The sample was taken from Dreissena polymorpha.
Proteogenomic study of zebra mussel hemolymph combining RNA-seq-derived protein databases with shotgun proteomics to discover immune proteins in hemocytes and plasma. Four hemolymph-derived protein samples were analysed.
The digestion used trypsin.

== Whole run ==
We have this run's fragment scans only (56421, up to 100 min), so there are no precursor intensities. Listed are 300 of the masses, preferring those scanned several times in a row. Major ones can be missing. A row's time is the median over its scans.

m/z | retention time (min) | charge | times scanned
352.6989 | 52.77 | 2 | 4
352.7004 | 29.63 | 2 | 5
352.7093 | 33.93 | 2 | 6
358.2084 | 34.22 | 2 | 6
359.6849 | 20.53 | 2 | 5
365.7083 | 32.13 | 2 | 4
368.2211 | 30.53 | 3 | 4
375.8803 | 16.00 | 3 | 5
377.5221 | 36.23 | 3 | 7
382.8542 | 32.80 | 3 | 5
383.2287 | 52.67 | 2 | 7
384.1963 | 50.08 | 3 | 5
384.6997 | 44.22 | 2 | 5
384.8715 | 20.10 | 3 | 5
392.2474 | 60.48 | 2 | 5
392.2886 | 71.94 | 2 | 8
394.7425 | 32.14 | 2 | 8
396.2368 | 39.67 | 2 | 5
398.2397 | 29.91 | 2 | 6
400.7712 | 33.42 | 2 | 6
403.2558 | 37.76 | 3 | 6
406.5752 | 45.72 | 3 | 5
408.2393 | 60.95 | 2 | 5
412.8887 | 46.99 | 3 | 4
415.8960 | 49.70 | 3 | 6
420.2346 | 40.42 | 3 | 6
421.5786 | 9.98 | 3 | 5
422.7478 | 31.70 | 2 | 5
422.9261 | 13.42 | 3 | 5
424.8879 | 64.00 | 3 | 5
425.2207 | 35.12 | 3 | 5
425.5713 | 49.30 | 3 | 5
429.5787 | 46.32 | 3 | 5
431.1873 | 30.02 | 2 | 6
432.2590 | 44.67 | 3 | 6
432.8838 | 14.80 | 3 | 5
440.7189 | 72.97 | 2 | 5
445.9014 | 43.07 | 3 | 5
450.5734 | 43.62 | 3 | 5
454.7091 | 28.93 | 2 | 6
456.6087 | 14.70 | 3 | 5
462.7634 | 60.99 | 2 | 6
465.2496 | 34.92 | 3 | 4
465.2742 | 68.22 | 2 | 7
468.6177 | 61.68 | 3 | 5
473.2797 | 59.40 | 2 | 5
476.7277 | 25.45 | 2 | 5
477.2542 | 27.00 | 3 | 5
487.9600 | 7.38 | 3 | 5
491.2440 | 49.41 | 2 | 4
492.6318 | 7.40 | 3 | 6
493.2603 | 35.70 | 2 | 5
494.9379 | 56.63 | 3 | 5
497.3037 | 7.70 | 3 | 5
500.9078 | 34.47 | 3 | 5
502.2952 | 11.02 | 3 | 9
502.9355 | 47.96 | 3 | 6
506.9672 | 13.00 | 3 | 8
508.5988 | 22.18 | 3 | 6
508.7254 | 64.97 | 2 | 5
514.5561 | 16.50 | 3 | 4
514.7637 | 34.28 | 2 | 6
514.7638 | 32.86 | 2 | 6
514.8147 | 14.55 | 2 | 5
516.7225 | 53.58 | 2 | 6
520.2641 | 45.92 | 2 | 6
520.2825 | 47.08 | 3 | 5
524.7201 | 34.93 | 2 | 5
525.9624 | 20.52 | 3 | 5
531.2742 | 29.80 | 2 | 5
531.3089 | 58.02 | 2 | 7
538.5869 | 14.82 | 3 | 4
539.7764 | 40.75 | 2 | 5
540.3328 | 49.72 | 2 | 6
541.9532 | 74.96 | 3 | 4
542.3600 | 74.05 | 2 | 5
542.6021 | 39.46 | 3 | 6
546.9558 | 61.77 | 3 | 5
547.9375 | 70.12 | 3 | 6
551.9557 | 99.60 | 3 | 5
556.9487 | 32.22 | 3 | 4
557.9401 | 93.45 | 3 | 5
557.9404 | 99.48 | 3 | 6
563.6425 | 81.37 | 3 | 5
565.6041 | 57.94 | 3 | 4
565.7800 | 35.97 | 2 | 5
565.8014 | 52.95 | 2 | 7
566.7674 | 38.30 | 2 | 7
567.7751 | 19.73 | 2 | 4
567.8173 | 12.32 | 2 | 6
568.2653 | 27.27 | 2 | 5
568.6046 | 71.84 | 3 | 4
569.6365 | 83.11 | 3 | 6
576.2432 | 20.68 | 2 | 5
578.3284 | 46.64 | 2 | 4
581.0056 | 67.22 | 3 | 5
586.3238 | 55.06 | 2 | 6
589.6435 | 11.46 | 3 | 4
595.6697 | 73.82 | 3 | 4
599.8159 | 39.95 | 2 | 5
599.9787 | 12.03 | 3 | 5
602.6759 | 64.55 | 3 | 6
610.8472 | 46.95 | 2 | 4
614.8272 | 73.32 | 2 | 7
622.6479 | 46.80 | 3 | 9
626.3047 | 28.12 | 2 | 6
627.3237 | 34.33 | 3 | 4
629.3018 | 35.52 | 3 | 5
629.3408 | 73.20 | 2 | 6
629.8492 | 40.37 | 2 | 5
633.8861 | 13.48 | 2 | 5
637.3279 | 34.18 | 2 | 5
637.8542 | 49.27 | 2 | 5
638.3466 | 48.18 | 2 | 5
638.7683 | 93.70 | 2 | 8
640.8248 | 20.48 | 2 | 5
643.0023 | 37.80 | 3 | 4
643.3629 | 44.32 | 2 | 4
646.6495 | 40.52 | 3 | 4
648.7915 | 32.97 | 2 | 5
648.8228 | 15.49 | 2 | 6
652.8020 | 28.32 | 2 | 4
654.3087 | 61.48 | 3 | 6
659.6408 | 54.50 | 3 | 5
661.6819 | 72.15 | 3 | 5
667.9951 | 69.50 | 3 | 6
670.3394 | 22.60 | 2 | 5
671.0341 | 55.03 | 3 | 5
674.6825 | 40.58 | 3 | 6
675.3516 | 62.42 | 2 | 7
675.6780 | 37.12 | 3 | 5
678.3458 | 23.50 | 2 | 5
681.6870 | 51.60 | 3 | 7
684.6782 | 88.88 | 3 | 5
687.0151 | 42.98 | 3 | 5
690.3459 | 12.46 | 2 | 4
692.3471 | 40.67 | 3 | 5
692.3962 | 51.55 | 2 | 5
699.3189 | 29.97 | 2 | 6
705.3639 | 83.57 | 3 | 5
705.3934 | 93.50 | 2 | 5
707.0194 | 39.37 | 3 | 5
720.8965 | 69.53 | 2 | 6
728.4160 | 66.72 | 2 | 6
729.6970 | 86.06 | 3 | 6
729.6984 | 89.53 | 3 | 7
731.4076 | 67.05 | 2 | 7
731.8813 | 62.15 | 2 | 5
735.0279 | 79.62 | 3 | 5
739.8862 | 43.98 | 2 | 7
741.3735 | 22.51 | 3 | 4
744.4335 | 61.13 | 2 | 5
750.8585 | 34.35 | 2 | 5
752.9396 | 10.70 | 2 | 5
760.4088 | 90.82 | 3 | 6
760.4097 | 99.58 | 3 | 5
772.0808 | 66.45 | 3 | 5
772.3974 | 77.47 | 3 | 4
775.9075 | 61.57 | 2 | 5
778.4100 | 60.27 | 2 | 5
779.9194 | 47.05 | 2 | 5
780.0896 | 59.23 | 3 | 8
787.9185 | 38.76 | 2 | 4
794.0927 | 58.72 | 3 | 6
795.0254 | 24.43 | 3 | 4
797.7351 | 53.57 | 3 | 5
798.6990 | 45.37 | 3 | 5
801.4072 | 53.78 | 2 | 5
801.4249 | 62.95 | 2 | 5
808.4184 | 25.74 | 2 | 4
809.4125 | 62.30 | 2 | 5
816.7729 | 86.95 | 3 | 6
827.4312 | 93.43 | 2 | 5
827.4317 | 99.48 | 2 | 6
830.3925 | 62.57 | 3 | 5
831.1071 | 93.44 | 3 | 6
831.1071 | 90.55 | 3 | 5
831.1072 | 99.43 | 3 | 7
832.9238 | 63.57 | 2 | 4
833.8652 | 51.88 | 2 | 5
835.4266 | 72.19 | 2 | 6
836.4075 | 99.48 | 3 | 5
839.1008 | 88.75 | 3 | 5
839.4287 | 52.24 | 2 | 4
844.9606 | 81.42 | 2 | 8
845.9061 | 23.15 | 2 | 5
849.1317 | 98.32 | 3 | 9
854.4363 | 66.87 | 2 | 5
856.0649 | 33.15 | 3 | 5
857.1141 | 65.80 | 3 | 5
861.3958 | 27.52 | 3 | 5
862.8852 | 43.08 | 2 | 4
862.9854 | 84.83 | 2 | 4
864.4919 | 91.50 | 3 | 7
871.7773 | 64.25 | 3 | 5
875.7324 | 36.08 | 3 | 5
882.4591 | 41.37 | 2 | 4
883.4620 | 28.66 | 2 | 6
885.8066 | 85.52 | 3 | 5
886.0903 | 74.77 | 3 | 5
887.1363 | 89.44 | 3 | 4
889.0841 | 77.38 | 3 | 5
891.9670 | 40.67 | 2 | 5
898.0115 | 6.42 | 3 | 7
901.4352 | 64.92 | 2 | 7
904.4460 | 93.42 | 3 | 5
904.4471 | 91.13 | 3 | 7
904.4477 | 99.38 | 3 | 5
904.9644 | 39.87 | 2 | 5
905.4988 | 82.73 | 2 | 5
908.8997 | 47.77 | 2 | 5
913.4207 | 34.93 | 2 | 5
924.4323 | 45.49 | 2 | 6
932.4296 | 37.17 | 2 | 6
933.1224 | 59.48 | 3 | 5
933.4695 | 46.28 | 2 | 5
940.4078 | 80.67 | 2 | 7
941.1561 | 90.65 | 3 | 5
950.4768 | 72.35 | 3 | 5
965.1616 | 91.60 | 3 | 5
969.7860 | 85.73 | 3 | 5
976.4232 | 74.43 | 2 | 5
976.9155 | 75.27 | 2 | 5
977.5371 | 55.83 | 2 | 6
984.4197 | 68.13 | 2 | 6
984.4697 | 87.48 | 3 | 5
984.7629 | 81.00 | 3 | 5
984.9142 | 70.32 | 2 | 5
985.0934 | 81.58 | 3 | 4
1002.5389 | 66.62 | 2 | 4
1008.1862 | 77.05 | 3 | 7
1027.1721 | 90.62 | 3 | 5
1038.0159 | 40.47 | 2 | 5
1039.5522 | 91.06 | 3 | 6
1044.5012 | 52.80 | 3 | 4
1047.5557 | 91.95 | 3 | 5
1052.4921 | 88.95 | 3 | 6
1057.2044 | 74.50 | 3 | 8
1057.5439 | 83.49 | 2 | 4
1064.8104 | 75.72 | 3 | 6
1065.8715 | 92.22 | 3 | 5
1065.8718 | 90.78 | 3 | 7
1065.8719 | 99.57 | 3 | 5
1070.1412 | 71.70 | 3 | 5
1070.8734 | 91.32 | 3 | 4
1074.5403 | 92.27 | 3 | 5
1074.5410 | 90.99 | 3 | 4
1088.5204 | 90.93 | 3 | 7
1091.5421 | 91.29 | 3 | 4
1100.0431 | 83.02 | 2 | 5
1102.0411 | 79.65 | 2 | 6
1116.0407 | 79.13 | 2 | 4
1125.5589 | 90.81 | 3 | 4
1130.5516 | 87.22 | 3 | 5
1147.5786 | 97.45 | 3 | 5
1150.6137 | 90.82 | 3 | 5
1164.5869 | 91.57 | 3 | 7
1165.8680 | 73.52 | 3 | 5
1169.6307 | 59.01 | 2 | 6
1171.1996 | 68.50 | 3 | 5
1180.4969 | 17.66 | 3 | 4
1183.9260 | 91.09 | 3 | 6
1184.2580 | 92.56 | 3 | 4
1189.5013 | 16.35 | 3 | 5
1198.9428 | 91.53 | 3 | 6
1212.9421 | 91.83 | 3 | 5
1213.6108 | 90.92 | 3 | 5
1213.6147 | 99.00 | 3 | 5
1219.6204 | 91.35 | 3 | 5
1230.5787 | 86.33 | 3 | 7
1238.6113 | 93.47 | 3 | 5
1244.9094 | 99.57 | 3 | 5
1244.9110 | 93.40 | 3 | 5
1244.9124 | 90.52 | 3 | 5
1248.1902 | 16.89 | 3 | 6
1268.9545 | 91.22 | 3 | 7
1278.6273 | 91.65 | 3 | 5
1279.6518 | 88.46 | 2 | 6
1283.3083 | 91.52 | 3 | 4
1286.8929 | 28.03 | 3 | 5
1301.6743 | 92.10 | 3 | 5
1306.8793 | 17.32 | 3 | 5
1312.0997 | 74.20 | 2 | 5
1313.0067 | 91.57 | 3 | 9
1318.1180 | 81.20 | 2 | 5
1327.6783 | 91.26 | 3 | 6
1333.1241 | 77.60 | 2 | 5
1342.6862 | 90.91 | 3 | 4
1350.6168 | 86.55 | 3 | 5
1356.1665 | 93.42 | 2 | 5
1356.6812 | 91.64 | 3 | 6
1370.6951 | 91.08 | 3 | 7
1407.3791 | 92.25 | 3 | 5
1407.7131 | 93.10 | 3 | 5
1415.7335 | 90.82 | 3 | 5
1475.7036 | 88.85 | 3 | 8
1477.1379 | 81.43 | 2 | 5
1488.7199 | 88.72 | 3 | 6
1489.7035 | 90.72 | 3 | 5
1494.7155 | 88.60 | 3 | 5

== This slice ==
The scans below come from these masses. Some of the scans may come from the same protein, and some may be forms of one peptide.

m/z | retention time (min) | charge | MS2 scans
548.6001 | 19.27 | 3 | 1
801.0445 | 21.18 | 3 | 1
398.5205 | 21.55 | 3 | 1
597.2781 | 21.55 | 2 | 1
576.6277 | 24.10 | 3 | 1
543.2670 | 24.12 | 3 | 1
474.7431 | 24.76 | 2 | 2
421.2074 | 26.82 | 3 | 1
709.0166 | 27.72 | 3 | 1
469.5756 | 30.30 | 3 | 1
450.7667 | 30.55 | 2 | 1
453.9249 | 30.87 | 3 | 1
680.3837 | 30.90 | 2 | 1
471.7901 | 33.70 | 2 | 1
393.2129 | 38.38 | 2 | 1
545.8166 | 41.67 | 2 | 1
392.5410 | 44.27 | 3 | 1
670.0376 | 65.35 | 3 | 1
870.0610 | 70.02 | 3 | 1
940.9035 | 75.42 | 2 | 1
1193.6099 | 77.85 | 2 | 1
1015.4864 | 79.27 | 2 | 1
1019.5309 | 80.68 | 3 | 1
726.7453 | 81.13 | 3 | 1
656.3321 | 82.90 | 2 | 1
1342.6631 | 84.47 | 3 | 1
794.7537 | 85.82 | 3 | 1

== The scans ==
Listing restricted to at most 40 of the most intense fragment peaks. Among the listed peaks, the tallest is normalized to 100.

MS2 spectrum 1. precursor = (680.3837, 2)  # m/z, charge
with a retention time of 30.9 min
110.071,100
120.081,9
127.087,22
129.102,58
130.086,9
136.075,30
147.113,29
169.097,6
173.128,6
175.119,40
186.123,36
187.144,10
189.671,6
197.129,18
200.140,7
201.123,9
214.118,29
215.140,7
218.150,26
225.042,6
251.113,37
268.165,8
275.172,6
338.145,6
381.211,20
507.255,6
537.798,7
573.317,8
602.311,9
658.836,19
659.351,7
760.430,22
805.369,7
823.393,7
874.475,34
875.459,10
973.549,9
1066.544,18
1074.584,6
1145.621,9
Peak assignments: 175.119 -> y1, 187.144 -> a2, 197.129 -> b2-H2O, 215.140 -> b2, 268.165 -> b3-H2O, 537.798 -> y9++, 573.317 -> y10++, 760.430 -> y6, 874.475 -> y7, 973.549 -> y8, 1074.584 -> y9, 1145.621 -> y10
Best hit: ITATVNSLEQKR
Conf.: 99%
Next best: nothing close
Protein: mitogen-activated protein kinase kinase (DPMN_024512, A0A9D4LP16)

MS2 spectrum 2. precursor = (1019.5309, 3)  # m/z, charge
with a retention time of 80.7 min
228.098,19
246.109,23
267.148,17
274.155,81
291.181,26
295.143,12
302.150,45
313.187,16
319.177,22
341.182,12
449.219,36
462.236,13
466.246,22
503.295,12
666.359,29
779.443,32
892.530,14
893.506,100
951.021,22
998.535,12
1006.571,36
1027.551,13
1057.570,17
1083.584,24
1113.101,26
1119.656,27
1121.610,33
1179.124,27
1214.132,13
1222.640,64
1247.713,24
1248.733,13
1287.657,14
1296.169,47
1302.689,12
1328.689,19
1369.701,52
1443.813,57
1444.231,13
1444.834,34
Peak assignments: -
Best hit: not identified

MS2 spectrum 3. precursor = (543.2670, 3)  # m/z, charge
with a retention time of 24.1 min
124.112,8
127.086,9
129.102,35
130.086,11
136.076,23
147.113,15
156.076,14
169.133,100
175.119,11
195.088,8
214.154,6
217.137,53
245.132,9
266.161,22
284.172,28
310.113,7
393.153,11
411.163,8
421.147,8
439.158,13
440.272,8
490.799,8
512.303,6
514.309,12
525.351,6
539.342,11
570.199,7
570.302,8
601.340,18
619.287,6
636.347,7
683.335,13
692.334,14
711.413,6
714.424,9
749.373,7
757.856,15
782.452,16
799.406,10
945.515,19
Peak assignments: 129.102 -> y1-H2O, 130.086 -> y1-NH3, 136.076 -> immonium Y, 147.113 -> y1, 217.137 -> a2, 245.132 -> b2, 266.161 -> y2-H2O, 284.172 -> y2, 310.113 -> internal DGH, 439.158 -> internal EDGH, 525.351 -> y4, 570.302 -> y10++, 683.335 -> y12-H2O++, 692.334 -> y12++, 711.413 -> y6, 757.856 -> y13++, 782.452 -> y7, 945.515 -> y8
Best hit: LMEDGHYAADKIHK
Conf.: 99%
Next best: nothing close
Protein: Uncharacterized protein (DPMN_099612, A0A9D4LEC4)

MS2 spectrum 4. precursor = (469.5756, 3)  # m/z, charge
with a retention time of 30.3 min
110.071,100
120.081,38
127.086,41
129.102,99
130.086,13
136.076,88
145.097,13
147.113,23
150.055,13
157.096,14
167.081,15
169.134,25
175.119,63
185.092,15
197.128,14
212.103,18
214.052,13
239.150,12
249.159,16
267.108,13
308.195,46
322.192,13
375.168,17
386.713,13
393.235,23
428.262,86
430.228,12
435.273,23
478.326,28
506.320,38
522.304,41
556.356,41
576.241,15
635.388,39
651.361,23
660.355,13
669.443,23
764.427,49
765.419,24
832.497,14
Peak assignments: 136.076 -> immonium Y, 175.119 -> y1, 185.092 -> b2-CH4SO, 375.168 -> internal PNY, 428.262 -> y4, 522.304 -> y9++, 556.356 -> y5, 669.443 -> y6, 832.497 -> y7
Best hit: TM(ox)DPNYIKPVGR
Conf.: 99%
Next best: nothing close
Protein: Beta-galactosidase (DPMN_117301, A0A9D4KPL6)

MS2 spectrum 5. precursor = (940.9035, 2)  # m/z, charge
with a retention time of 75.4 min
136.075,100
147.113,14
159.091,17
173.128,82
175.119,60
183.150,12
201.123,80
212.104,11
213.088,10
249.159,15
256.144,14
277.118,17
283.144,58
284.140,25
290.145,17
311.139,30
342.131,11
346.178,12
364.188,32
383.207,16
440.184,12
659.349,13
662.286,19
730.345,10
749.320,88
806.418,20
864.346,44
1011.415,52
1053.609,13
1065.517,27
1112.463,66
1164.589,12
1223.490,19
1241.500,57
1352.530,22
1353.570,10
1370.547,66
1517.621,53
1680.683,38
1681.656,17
Peak assignments: 136.075 -> immonium Y, 159.091 -> immonium W, 173.128 -> a2, 175.119 -> y1, 201.123 -> b2, 277.118 -> internal FE, 283.144 -> internal YF-CO, 290.145 -> y2, 311.139 -> internal YF, 346.178 -> b3-H2O, 364.188 -> b3, 440.184 -> internal YFE, 662.286 -> y5, 749.320 -> y6, 864.346 -> y7, 1011.415 -> y8, 1112.463 -> y9, 1223.490 -> y10-H2O, 1241.500 -> y10, 1352.530 -> y11-H2O, 1370.547 -> y11, 1517.621 -> y12, 1680.683 -> y13
Best hit: TVYFEETFDSGWEDR
Conf.: 99%
Next best: nothing close
Protein: Calreticulin (DPMN_030533, A0A9D4RI67)

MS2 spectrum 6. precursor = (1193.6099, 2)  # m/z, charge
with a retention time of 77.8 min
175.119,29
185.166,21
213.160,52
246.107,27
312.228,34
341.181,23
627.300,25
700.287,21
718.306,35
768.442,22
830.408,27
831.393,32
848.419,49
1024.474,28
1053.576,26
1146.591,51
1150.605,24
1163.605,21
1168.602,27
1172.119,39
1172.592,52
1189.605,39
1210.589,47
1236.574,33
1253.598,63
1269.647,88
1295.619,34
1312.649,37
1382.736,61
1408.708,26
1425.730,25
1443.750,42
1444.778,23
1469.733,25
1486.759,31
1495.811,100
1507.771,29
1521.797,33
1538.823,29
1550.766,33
Peak assignments: -
Best hit: no confident match

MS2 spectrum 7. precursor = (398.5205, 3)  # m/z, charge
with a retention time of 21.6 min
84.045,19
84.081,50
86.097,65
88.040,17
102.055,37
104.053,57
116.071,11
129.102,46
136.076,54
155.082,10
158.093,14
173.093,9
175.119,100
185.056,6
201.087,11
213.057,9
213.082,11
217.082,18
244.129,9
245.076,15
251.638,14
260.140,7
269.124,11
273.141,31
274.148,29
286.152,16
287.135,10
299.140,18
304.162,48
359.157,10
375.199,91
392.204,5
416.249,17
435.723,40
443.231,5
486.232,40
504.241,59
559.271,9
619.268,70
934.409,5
Peak assignments: 84.045 -> immonium E-H2O, 84.081 -> immonium K-NH3, 86.097 -> immonium L/I, 88.040 -> immonium D, 102.055 -> immonium E, 104.053 -> immonium M, 158.093 -> y1-NH3, 173.093 -> internal EA-CO, 175.119 -> y1, 201.087 -> internal EA, 217.082 -> internal DE-CO, 244.129 -> internal KD, 245.076 -> internal DE, 260.140 -> b2, 286.152 -> y2-H2O, 287.135 -> y2-NH3, 304.162 -> y2, 375.199 -> y3, 486.232 -> y4-H2O, 504.241 -> y4, 619.268 -> y5, 934.409 -> y8
Best hit: MKDSLDEAER
Conf.: 98%
Next best: nothing close
Protein: Calreticulin (DPMN_030533, A0A9D4RI67)

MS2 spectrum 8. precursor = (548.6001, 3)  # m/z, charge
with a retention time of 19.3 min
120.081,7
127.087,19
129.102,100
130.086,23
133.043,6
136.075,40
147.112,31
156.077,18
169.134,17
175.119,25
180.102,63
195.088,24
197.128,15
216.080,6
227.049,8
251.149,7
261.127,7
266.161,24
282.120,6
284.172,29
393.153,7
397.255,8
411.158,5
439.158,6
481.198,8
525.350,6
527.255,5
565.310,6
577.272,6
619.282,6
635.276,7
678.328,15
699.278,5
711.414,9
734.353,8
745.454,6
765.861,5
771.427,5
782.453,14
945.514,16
Against scan 3, this peptide measures about 16.00 Da heavier. Shared peaks include that scan's y1, y2, y4, y6, y7 and y8. Moved by the same mass, divided by the ion's charge: that scan's b2 to 261.127, y13++ to 765.861.
Peak assignments: 129.102 -> y1-H2O, 130.086 -> y1-NH3, 136.075 -> immonium Y, 147.112 -> y1, 197.128 -> b2-CH4SO, 261.127 -> b2, 266.161 -> y2-H2O, 284.172 -> y2, 397.255 -> y3, 439.158 -> internal EDGH, 525.350 -> y4, 635.276 -> b6-CH4SO, 699.278 -> b6, 711.414 -> y6, 765.861 -> y13++, 782.453 -> y7, 945.514 -> y8
Best hit: LM(ox)EDGHYAADKIHK
Conf.: 99%
Next best: nothing close
Protein: Uncharacterized protein (DPMN_099612, A0A9D4LEC4)

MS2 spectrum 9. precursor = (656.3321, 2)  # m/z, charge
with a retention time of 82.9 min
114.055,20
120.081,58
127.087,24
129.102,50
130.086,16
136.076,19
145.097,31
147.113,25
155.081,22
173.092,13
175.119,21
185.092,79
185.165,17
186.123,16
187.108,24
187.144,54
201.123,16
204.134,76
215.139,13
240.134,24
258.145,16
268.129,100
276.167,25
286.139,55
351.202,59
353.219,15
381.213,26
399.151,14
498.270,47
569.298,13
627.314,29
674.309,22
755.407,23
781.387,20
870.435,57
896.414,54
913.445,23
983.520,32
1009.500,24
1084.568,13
Peak assignments: 114.055 -> b1, 175.119 -> y1, 185.092 -> b2, 258.145 -> a3, 268.129 -> b3-H2O, 286.139 -> b3, 381.213 -> b4-H2O, 781.387 -> y6-NH3, 896.414 -> y7-NH3, 913.445 -> y7, 1009.500 -> b9
Best hit: (ac)-AATIDAHMRQR
Conf.: 40%
Next best: (ac)-AATDIAHMRQR [5%]
Two adjacent residues could be the other way round.

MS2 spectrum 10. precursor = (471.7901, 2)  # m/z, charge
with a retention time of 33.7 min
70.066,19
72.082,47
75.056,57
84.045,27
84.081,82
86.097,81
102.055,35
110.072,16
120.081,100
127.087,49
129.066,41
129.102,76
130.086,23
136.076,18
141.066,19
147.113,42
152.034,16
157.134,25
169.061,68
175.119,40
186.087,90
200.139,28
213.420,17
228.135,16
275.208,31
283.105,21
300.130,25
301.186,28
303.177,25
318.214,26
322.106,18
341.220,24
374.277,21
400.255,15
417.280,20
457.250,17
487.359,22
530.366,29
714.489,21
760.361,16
Peak assignments: 72.082 -> immonium V, 84.045 -> immonium Q-NH3, 84.081 -> immonium K-NH3, 86.097 -> immonium L/I, 129.102 -> y1-H2O, 130.086 -> y1-NH3, 147.113 -> y1, 169.061 -> b2-NH3, 186.087 -> b2, 283.105 -> b3-NH3, 300.130 -> b3, 301.186 -> y2-NH3, 318.214 -> y2, 341.220 -> internal NLL, 400.255 -> y3-NH3, 417.280 -> y3, 530.366 -> y4
Best hit: GQNLLVK(carb)K
Conf.: 90%
Next best: nothing close
Protein: Calreticulin (DPMN_030533, A0A9D4RI67)

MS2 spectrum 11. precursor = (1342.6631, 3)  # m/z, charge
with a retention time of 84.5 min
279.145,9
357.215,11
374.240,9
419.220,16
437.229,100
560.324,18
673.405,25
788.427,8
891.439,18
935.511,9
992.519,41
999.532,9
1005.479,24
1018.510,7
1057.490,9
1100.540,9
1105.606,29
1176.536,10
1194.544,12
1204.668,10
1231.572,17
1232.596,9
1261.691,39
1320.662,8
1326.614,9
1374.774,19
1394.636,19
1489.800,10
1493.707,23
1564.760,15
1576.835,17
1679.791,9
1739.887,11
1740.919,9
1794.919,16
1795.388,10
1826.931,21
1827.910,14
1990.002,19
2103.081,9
Peak assignments: 357.215 -> y3-NH3, 374.240 -> y3, 419.220 -> b3-H2O, 437.229 -> b3, 560.324 -> y4, 673.405 -> y5, 788.427 -> y6, 891.439 -> b7, 935.511 -> y7, 992.519 -> y8, 1005.479 -> b8, 1105.606 -> y9, 1204.668 -> y10, 1231.572 -> b10, 1261.691 -> y11, 1374.774 -> y12, 1394.636 -> b11, 1489.800 -> y13, 1493.707 -> b12, 1564.760 -> b13, 1576.835 -> y14, 1679.791 -> b14, 1739.887 -> y15, 1826.931 -> y16, 1990.002 -> y17, 2103.081 -> y18
Best hit: WIHPEIDNPEYVADDKLYSYSDIGVIGFDLWQVK as its M+1 isotope
Conf.: 99%
Next best: nothing close
Protein: Calreticulin (DPMN_030533, A0A9D4RI67)

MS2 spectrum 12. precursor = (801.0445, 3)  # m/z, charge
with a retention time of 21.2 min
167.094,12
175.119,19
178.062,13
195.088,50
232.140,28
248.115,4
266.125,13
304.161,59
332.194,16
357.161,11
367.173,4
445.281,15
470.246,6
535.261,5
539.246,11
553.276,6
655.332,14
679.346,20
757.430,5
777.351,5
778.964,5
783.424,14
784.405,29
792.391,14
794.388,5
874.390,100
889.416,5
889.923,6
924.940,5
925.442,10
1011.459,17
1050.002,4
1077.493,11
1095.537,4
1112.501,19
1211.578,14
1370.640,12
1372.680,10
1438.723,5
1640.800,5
Peak assignments: 167.094 -> a2, 175.119 -> y1, 195.088 -> b2, 248.115 -> b3-H2O, 266.125 -> b3, 304.161 -> y2, 367.173 -> b4, 535.261 -> b6-H2O, 539.246 -> b12++, 553.276 -> b6, 777.351 -> y6, 874.390 -> y7, 889.416 -> y16++, 889.923 -> y16++ isotope, 924.940 -> y17++, 925.442 -> y17++ isotope, 1011.459 -> y8, 1112.501 -> y9, 1211.578 -> y10, 1372.680 -> b15-H2O
Best hit: GHATSVAHSDGGIVTHPTEQDER
Conf.: 99%
Next best: nothing close
Protein: Peptidase C14 caspase domain-containing protein (DPMN_178169, A0A9D4IIF4)

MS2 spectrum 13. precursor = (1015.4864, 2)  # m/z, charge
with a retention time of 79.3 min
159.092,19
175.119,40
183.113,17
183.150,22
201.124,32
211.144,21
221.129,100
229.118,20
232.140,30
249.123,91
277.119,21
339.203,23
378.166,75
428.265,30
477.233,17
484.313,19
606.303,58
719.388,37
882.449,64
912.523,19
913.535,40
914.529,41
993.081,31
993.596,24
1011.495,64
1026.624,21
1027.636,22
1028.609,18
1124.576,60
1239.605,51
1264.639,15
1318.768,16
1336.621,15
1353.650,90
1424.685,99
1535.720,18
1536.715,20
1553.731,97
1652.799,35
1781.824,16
Peak assignments: 175.119 -> y1, 201.124 -> internal EV-CO, 221.129 -> a2, 229.118 -> internal EV, 232.140 -> y2, 249.123 -> b2, 277.119 -> internal FE, 378.166 -> b3, 428.265 -> y4-H2O, 477.233 -> b4, 606.303 -> y5, 719.388 -> y6, 882.449 -> y7, 1011.495 -> y8, 1124.576 -> y9, 1239.605 -> y10, 1336.621 -> y11-NH3, 1353.650 -> y11, 1535.720 -> y13-H2O, 1536.715 -> y13-H2O isotope, 1553.731 -> y13, 1652.799 -> y14, 1781.824 -> y15
Best hit: TFEVEANDLEYIC(cam)TLGR
Conf.: 90%
Next best: nothing close
Protein: mitogen-activated protein kinase kinase (DPMN_024512, A0A9D4LP16)

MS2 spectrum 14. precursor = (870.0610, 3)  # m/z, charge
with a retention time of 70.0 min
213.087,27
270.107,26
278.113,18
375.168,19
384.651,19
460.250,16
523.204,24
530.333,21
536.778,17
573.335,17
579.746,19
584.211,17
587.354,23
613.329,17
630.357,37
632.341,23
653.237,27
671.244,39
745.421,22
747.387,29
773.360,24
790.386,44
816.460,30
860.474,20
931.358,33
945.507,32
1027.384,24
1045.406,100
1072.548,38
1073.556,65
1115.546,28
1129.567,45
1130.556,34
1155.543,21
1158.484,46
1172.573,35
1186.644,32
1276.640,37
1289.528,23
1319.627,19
Peak assignments: -
Best hit: no peptide assigned

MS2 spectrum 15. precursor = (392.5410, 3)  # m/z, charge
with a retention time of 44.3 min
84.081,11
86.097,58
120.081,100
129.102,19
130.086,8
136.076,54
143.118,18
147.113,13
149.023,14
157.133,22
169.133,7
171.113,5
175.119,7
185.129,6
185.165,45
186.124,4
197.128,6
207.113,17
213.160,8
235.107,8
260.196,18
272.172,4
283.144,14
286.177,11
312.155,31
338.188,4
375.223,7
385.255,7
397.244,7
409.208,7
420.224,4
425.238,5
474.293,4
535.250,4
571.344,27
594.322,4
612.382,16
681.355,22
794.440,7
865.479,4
Peak assignments: 84.081 -> immonium K-NH3, 86.097 -> immonium L/I, 120.081 -> immonium F, 129.102 -> y1-H2O, 130.086 -> y1-NH3, 136.076 -> immonium Y, 147.113 -> y1, 157.133 -> internal AL-CO, 185.129 -> internal AL, 186.124 -> internal GK, 207.113 -> internal YA-CO, 235.107 -> internal YA, 283.144 -> a2, 409.208 -> y3, 420.224 -> internal SGKF, 594.322 -> y5, 681.355 -> y6, 794.440 -> y7, 865.479 -> y8
Best hit: FYALSGKFDK
Conf.: 99%
Next best: nothing close
Protein: Calreticulin (DPMN_030533, A0A9D4RI67)

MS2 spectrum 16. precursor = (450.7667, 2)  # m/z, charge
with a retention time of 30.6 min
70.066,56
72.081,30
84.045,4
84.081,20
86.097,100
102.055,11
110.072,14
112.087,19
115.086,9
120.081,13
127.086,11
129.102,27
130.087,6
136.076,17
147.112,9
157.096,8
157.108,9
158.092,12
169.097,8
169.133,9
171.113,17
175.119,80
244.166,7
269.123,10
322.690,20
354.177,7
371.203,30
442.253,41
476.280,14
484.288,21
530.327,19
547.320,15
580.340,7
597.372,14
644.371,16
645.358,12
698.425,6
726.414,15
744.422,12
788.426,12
Peak assignments: 72.081 -> immonium V, 84.045 -> immonium E-H2O, 86.097 -> immonium L/I, 102.055 -> immonium E, 112.087 -> immonium R-NH3, 157.108 -> y1-H2O, 158.092 -> y1-NH3, 175.119 -> y1, 354.177 -> b3-NH3, 371.203 -> b3, 442.253 -> p-NH3++, 484.288 -> b4, 530.327 -> y4, 580.340 -> b5-NH3, 597.372 -> b5, 645.358 -> y5, 726.414 -> b6, 744.422 -> y6
Best hit: RVDILER
Conf.: 99%
Next best: nothing close
Protein: CUE domain-containing protein (DPMN_148702, A0A9D4J1S7)
Probable co-eluting peptide: LGSPALTSR [z=2] - 171.113 -> b2, 476.280 -> y4, 547.320 -> y5, 644.371 -> y6, 788.426 -> y8

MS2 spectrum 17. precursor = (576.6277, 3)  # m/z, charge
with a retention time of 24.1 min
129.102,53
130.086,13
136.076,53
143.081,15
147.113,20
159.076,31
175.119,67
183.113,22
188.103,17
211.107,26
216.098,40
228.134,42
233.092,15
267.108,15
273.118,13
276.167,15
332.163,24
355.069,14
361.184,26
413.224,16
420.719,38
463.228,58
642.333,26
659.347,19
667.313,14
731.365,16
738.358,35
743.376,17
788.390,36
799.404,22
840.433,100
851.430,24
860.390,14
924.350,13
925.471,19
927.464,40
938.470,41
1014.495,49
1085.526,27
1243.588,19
Peak assignments: 143.081 -> internal AA, 159.076 -> internal TG, 175.119 -> y1, 188.103 -> internal NT-CO, 211.107 -> b2-NH3, 216.098 -> internal NT, 228.134 -> b2, 273.118 -> internal NTG, 276.167 -> y2, 413.224 -> y3, 420.719 -> y7++, 642.333 -> y5, 743.376 -> y6, 840.433 -> y7, 927.464 -> y8, 1014.495 -> y9, 1085.526 -> y10, 1243.588 -> y12
Best hit: LNTGVSAASSPTTQHTR
Conf.: 99%
Next best: nothing close
Protein: CUE domain-containing protein (DPMN_148702, A0A9D4J1S7)

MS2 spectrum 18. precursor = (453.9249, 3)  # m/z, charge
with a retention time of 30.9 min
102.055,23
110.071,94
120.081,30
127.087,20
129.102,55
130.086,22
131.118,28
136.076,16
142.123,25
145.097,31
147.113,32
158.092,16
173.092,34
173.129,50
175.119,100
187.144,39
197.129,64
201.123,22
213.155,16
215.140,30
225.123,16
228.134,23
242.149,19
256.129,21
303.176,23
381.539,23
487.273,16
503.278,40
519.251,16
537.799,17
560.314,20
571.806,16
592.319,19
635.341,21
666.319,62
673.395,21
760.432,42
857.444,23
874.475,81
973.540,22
Same neutral mass as scan 1, in a different charge state and at about the same time. Recurring here: that scan's b2, y1, y6, y7, y8 and y9++.
Peak assignments: 102.055 -> immonium E, 158.092 -> y1-NH3, 175.119 -> y1, 187.144 -> a2, 197.129 -> b2-H2O, 215.140 -> b2, 487.273 -> y8++, 537.799 -> y9++, 560.314 -> y4, 673.395 -> y5, 760.432 -> y6, 857.444 -> y7-NH3, 874.475 -> y7, 973.540 -> y8
Best hit: ITATVNSLEQKR
Conf.: 99%
Next best: nothing close
Protein: mitogen-activated protein kinase kinase (DPMN_024512, A0A9D4LP16)

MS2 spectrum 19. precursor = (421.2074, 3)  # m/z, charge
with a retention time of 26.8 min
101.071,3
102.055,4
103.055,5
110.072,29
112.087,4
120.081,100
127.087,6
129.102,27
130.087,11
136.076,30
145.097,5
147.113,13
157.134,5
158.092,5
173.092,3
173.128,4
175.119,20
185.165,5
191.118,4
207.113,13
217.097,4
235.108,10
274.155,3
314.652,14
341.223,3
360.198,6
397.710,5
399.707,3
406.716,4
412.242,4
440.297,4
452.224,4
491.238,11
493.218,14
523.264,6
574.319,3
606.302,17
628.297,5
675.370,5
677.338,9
Peak assignments: -
Best hit: not identified

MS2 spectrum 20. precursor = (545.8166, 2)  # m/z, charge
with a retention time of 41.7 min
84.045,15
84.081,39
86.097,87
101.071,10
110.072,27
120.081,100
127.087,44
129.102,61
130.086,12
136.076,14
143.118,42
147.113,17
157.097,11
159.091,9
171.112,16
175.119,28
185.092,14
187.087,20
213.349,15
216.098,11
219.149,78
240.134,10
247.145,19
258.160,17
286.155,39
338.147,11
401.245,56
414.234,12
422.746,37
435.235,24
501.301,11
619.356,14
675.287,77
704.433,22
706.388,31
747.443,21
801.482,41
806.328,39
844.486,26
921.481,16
Peak assignments: 84.045 -> immonium Q-NH3, 84.081 -> immonium K-NH3, 86.097 -> immonium L/I, 101.071 -> immonium Q, 120.081 -> immonium F, 129.102 -> y1-H2O, 130.086 -> y1-NH3, 147.113 -> y1, 219.149 -> a2, 247.145 -> b2, 414.234 -> y7-NH3++, 422.746 -> y7++, 747.443 -> y6, 844.486 -> y7
Best hit: VFPSTLK(carb)QK
Conf.: 40%
Next best: nothing close
Protein: Calreticulin (DPMN_030533, A0A9D4RI67), if the peptide is right

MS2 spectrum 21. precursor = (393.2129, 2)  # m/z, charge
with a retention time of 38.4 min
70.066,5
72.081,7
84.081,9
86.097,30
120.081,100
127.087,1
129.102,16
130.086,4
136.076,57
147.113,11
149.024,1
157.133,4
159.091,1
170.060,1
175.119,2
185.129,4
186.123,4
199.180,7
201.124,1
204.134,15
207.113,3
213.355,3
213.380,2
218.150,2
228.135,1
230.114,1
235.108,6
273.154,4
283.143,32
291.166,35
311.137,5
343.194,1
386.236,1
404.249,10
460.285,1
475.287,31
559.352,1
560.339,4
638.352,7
Compared with scan 15, this peptide measures about 390.19 Da lighter. Shared peaks include that scan's y1. Shifted by that mass: that scan's y5 to 204.134 (y2 here), y6 to 291.166 (y3 here), y7 to 404.249 (y4 here), y8 to 475.287 (y5 here).
Peak assignments: 84.081 -> immonium K-NH3, 86.097 -> immonium L/I, 120.081 -> immonium F, 129.102 -> y1-H2O, 130.086 -> y1-NH3, 136.076 -> immonium Y, 147.113 -> y1, 157.133 -> internal AL-CO, 185.129 -> internal AL, 186.123 -> y2-H2O, 201.124 -> internal LS, 204.134 -> y2, 207.113 -> internal YA-CO, 235.108 -> internal YA, 273.154 -> y3-H2O, 283.143 -> a2, 291.166 -> y3, 311.137 -> b2, 386.236 -> y4-H2O, 404.249 -> y4, 475.287 -> y5, 638.352 -> y6
Best hit: FYALSGK
Conf.: 99%
Next best: nothing close
Protein: Calreticulin (DPMN_030533, A0A9D4RI67)

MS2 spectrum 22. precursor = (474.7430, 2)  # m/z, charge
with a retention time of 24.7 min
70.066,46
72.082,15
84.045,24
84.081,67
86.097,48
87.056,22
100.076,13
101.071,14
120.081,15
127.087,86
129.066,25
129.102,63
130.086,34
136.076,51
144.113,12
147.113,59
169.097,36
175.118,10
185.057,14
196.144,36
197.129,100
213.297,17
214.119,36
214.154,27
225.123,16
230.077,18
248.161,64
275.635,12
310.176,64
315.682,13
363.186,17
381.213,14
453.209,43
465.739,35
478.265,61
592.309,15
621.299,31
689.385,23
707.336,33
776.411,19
Peak assignments: 70.066 -> immonium P, 84.045 -> immonium Q-NH3, 84.081 -> immonium K-NH3, 86.097 -> immonium L/I, 87.056 -> immonium N, 101.071 -> a1, 129.102 -> y1-H2O, 130.086 -> y1-NH3, 136.076 -> immonium Y, 147.113 -> y1, 169.097 -> internal PA, 214.154 -> a2, 225.123 -> b2-NH3, 230.077 -> internal DN, 310.176 -> y2, 381.213 -> y3, 453.209 -> b4-H2O, 465.739 -> p-H2O++, 478.265 -> y4, 592.309 -> y5, 621.299 -> b6-H2O, 707.336 -> y6
Best hit: QIDNPAYK
Conf.: 99%
Next best: nothing close
Protein: Calreticulin (DPMN_030533, A0A9D4RI67)

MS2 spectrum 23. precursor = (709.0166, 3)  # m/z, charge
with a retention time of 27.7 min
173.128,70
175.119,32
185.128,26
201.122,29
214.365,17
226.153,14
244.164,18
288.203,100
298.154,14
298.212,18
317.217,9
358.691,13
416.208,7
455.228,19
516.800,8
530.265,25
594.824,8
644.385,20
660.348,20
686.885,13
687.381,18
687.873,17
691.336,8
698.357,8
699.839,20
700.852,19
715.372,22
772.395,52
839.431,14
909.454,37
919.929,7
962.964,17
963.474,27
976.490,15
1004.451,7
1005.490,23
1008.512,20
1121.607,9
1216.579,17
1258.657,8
Peak assignments: 173.128 -> a2, 175.119 -> y1, 201.122 -> b2, 288.203 -> y2, 455.228 -> y8++, 698.357 -> y12++, 715.372 -> y6, 772.395 -> y7, 839.431 -> y15++, 909.454 -> y8, 962.964 -> y17++, 963.474 -> y17++ isotope, 1004.451 -> b9, 1008.512 -> y9, 1121.607 -> y10, 1216.579 -> b11, 1258.657 -> y11
Best hit: SLSC(cam)GPQHHLVHGPNTDLR
Conf.: 99%
Next best: nothing close
Protein: CUE domain-containing protein (DPMN_148702, A0A9D4J1S7)

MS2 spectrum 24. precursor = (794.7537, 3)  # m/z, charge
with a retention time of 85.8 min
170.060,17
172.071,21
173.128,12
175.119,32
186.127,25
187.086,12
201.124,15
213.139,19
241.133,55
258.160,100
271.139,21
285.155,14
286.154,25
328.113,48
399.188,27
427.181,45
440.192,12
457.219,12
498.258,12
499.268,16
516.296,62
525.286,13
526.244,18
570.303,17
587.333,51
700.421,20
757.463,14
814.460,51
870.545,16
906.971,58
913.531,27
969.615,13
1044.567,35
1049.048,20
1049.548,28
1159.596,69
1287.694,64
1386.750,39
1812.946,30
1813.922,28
Peak assignments: 172.071 -> internal GN, 175.119 -> y1, 258.160 -> a2, 271.139 -> internal VGN, 285.155 -> internal GNI, 286.154 -> b2, 328.113 -> internal PDD, 427.181 -> internal PDDV, 440.192 -> b4-NH3, 457.219 -> b4, 499.268 -> y4-NH3, 516.296 -> y4, 570.303 -> b5, 587.333 -> y5, 700.421 -> y6, 814.460 -> y7, 906.971 -> y16++, 913.531 -> y8, 1044.567 -> y9, 1049.048 -> y19++, 1049.548 -> y19++ isotope, 1159.596 -> y10, 1287.694 -> y11, 1386.750 -> y12, 1812.946 -> y16
Best hit: WVGNIPDDVVKDMVNIAPMLR
Conf.: 90%
Next best: nothing close
Protein: Protein-tyrosine sulfotransferase (DPMN_011252, A0A9D4S020)

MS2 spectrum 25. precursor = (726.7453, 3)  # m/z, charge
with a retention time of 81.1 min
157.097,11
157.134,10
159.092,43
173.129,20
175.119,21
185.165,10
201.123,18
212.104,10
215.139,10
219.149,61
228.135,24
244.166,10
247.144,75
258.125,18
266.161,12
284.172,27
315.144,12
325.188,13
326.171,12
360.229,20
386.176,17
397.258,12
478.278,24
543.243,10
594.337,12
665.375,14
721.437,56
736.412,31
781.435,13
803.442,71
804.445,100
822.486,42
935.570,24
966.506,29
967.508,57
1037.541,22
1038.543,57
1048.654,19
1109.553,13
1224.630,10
Peak assignments: 219.149 -> a2, 247.144 -> b2, 266.161 -> y2-H2O, 284.172 -> y2, 325.188 -> internal PNI, 360.229 -> b3, 397.258 -> y3, 721.437 -> y6, 822.486 -> y7, 935.570 -> y8, 1048.654 -> y9
Best hit: VFIVQADDLELLTPNIIHK
Conf.: 90%
Next best: nothing close
Protein: Peptidase C14 caspase domain-containing protein (DPMN_178169, A0A9D4IIF4)
Probable co-eluting peptide: VGAWAYPIDVFGR [z=2] - 157.097 -> b2, 175.119 -> y1, 228.135 -> b3, 478.278 -> y4, 803.442 -> y7, 966.506 -> y8, 1037.541 -> y9

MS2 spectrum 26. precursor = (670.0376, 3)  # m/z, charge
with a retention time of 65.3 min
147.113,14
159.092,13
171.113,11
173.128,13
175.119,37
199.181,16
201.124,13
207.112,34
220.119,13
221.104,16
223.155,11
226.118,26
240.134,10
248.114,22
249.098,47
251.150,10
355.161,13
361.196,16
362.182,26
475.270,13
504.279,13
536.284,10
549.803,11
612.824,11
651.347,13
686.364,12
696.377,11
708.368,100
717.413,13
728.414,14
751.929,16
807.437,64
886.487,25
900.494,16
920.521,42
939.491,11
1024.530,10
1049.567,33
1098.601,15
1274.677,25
Peak assignments: 173.128 -> internal LS-CO, 175.119 -> y1, 201.124 -> internal LS, 223.155 -> internal HL-CO, 226.118 -> internal PQ, 248.114 -> b2-H2O, 249.098 -> b2-NH3, 251.150 -> internal HL, 355.161 -> internal PQE, 361.196 -> b3-H2O, 362.182 -> b3-NH3, 475.270 -> b4-NH3, 504.279 -> y4, 536.284 -> b9-NH3++, 651.347 -> y5, 708.368 -> y6, 807.437 -> y7, 920.521 -> y8, 1049.567 -> y9, 1274.677 -> y11
Best hit: QHLLKNPQELVGFLSER
Conf.: 99%
Next best: nothing close
Protein: Uncharacterized protein (DPMN_056120, A0A9D4CSU8)

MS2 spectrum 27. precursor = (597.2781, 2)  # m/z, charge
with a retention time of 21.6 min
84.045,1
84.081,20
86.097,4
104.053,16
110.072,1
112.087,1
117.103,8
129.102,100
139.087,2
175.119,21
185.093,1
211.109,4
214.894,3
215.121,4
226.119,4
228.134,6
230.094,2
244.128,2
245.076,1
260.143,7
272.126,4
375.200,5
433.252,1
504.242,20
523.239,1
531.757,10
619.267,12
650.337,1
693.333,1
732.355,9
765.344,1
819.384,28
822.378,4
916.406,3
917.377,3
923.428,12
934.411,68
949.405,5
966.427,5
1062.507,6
The same neutral mass as scan 7, in a different charge state and at about the same time. Shared peaks include that scan's b2, y1, y3, y4, y5 and y8.
Peak assignments: 84.045 -> immonium E-H2O, 84.081 -> immonium K-NH3, 86.097 -> immonium L/I, 104.053 -> immonium M, 112.087 -> immonium R-NH3, 175.119 -> y1, 244.128 -> internal KD, 245.076 -> internal DE, 260.143 -> b2, 375.200 -> y3, 504.242 -> y4, 523.239 -> y9-NH3++, 531.757 -> y9++, 619.267 -> y5, 732.355 -> y6, 819.384 -> y7, 916.406 -> y8-H2O, 917.377 -> y8-NH3, 934.411 -> y8, 1062.507 -> y9
Best hit: MKDSLDEAER
Conf.: 99%
Next best: nothing close
Protein: Calreticulin (DPMN_030533, A0A9D4RI67)

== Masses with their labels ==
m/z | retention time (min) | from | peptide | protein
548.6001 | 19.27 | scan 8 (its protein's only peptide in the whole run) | LM(ox)EDGHYAADKIHK | Uncharacterized protein (A0A9D4LEC4) (rests on one peptide)
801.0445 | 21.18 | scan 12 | GHATSVAHSDGGIVTHPTEQDER | Peptidase C14 caspase domain-containing protein (A0A9D4IIF4)
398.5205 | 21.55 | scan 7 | MKDSLDEAER | Calreticulin (A0A9D4RI67)
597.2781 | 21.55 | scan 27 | MKDSLDEAER | Calreticulin (A0A9D4RI67)
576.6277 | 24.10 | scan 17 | LNTGVSAASSPTTQHTR | CUE domain-containing protein (A0A9D4J1S7)
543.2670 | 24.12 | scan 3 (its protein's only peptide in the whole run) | LMEDGHYAADKIHK | Uncharacterized protein (A0A9D4LEC4) (rests on one peptide)
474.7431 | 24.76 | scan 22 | QIDNPAYK | Calreticulin (A0A9D4RI67)
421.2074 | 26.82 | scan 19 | unassigned | -
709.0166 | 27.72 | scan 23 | SLSC(cam)GPQHHLVHGPNTDLR | CUE domain-containing protein (A0A9D4J1S7)
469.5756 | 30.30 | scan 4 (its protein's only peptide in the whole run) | TM(ox)DPNYIKPVGR | Beta-galactosidase (A0A9D4KPL6) (rests on one peptide)
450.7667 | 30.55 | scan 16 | RVDILER | CUE domain-containing protein (A0A9D4J1S7)
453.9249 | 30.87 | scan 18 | ITATVNSLEQKR | mitogen-activated protein kinase kinase (A0A9D4LP16)
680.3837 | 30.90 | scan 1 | ITATVNSLEQKR | mitogen-activated protein kinase kinase (A0A9D4LP16)
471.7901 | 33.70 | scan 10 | GQNLLVK(carb)K | Calreticulin (A0A9D4RI67)
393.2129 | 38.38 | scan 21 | FYALSGK | Calreticulin (A0A9D4RI67)
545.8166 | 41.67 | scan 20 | VFPSTLK(carb)QK (only a guess) | Calreticulin (A0A9D4RI67), if the peptide is right
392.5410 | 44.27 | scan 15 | FYALSGKFDK | Calreticulin (A0A9D4RI67)
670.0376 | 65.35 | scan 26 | QHLLKNPQELVGFLSER | Uncharacterized protein (A0A9D4CSU8)
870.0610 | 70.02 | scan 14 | unassigned | -
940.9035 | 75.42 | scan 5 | TVYFEETFDSGWEDR | Calreticulin (A0A9D4RI67)
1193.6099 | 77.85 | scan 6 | unassigned | -
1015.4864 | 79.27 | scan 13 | TFEVEANDLEYIC(cam)TLGR | mitogen-activated protein kinase kinase (A0A9D4LP16)
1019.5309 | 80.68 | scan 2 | unassigned | -
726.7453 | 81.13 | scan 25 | VFIVQADDLELLTPNIIHK | Peptidase C14 caspase domain-containing protein (A0A9D4IIF4)
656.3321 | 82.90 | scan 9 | (ac)-AATIDAHMRQR (only a guess) | -
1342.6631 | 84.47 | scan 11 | WIHPEIDNPEYVADDKLYSYSDIGVIGFDLWQVK as its M+1 isotope | Calreticulin (A0A9D4RI67)
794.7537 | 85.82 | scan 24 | WVGNIPDDVVKDMVNIAPMLR | Protein-tyrosine sulfotransferase (A0A9D4S020)

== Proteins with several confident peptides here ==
- Scans 1, 13 and 18: 2 peptides of mitogen-activated protein kinase kinase (DPMN_024512, A0A9D4LP16). These scans cover residues 47-63 and 86-97 of its 343 residues.
- Scans 5, 7, 10, 11, 15, 21, 22 and 27: 7 peptides of Calreticulin (DPMN_030533, A0A9D4RI67). These scans cover residues 23-37, 75-84, 153-160, 280-287, 290-323 and 358-367 of its 416 residues. Scan 20 may belong here too.
- Scans 12 and 25: 2 peptides of Peptidase C14 caspase domain-containing protein (DPMN_178169, A0A9D4IIF4). These scans cover residues 161-179 and 215-237 of its 312 residues.
- Scans 16, 17 and 23: 3 peptides of CUE domain-containing protein (DPMN_148702, A0A9D4J1S7). These scans cover residues 165-171, 436-452 and 534-552 of its 557 residues.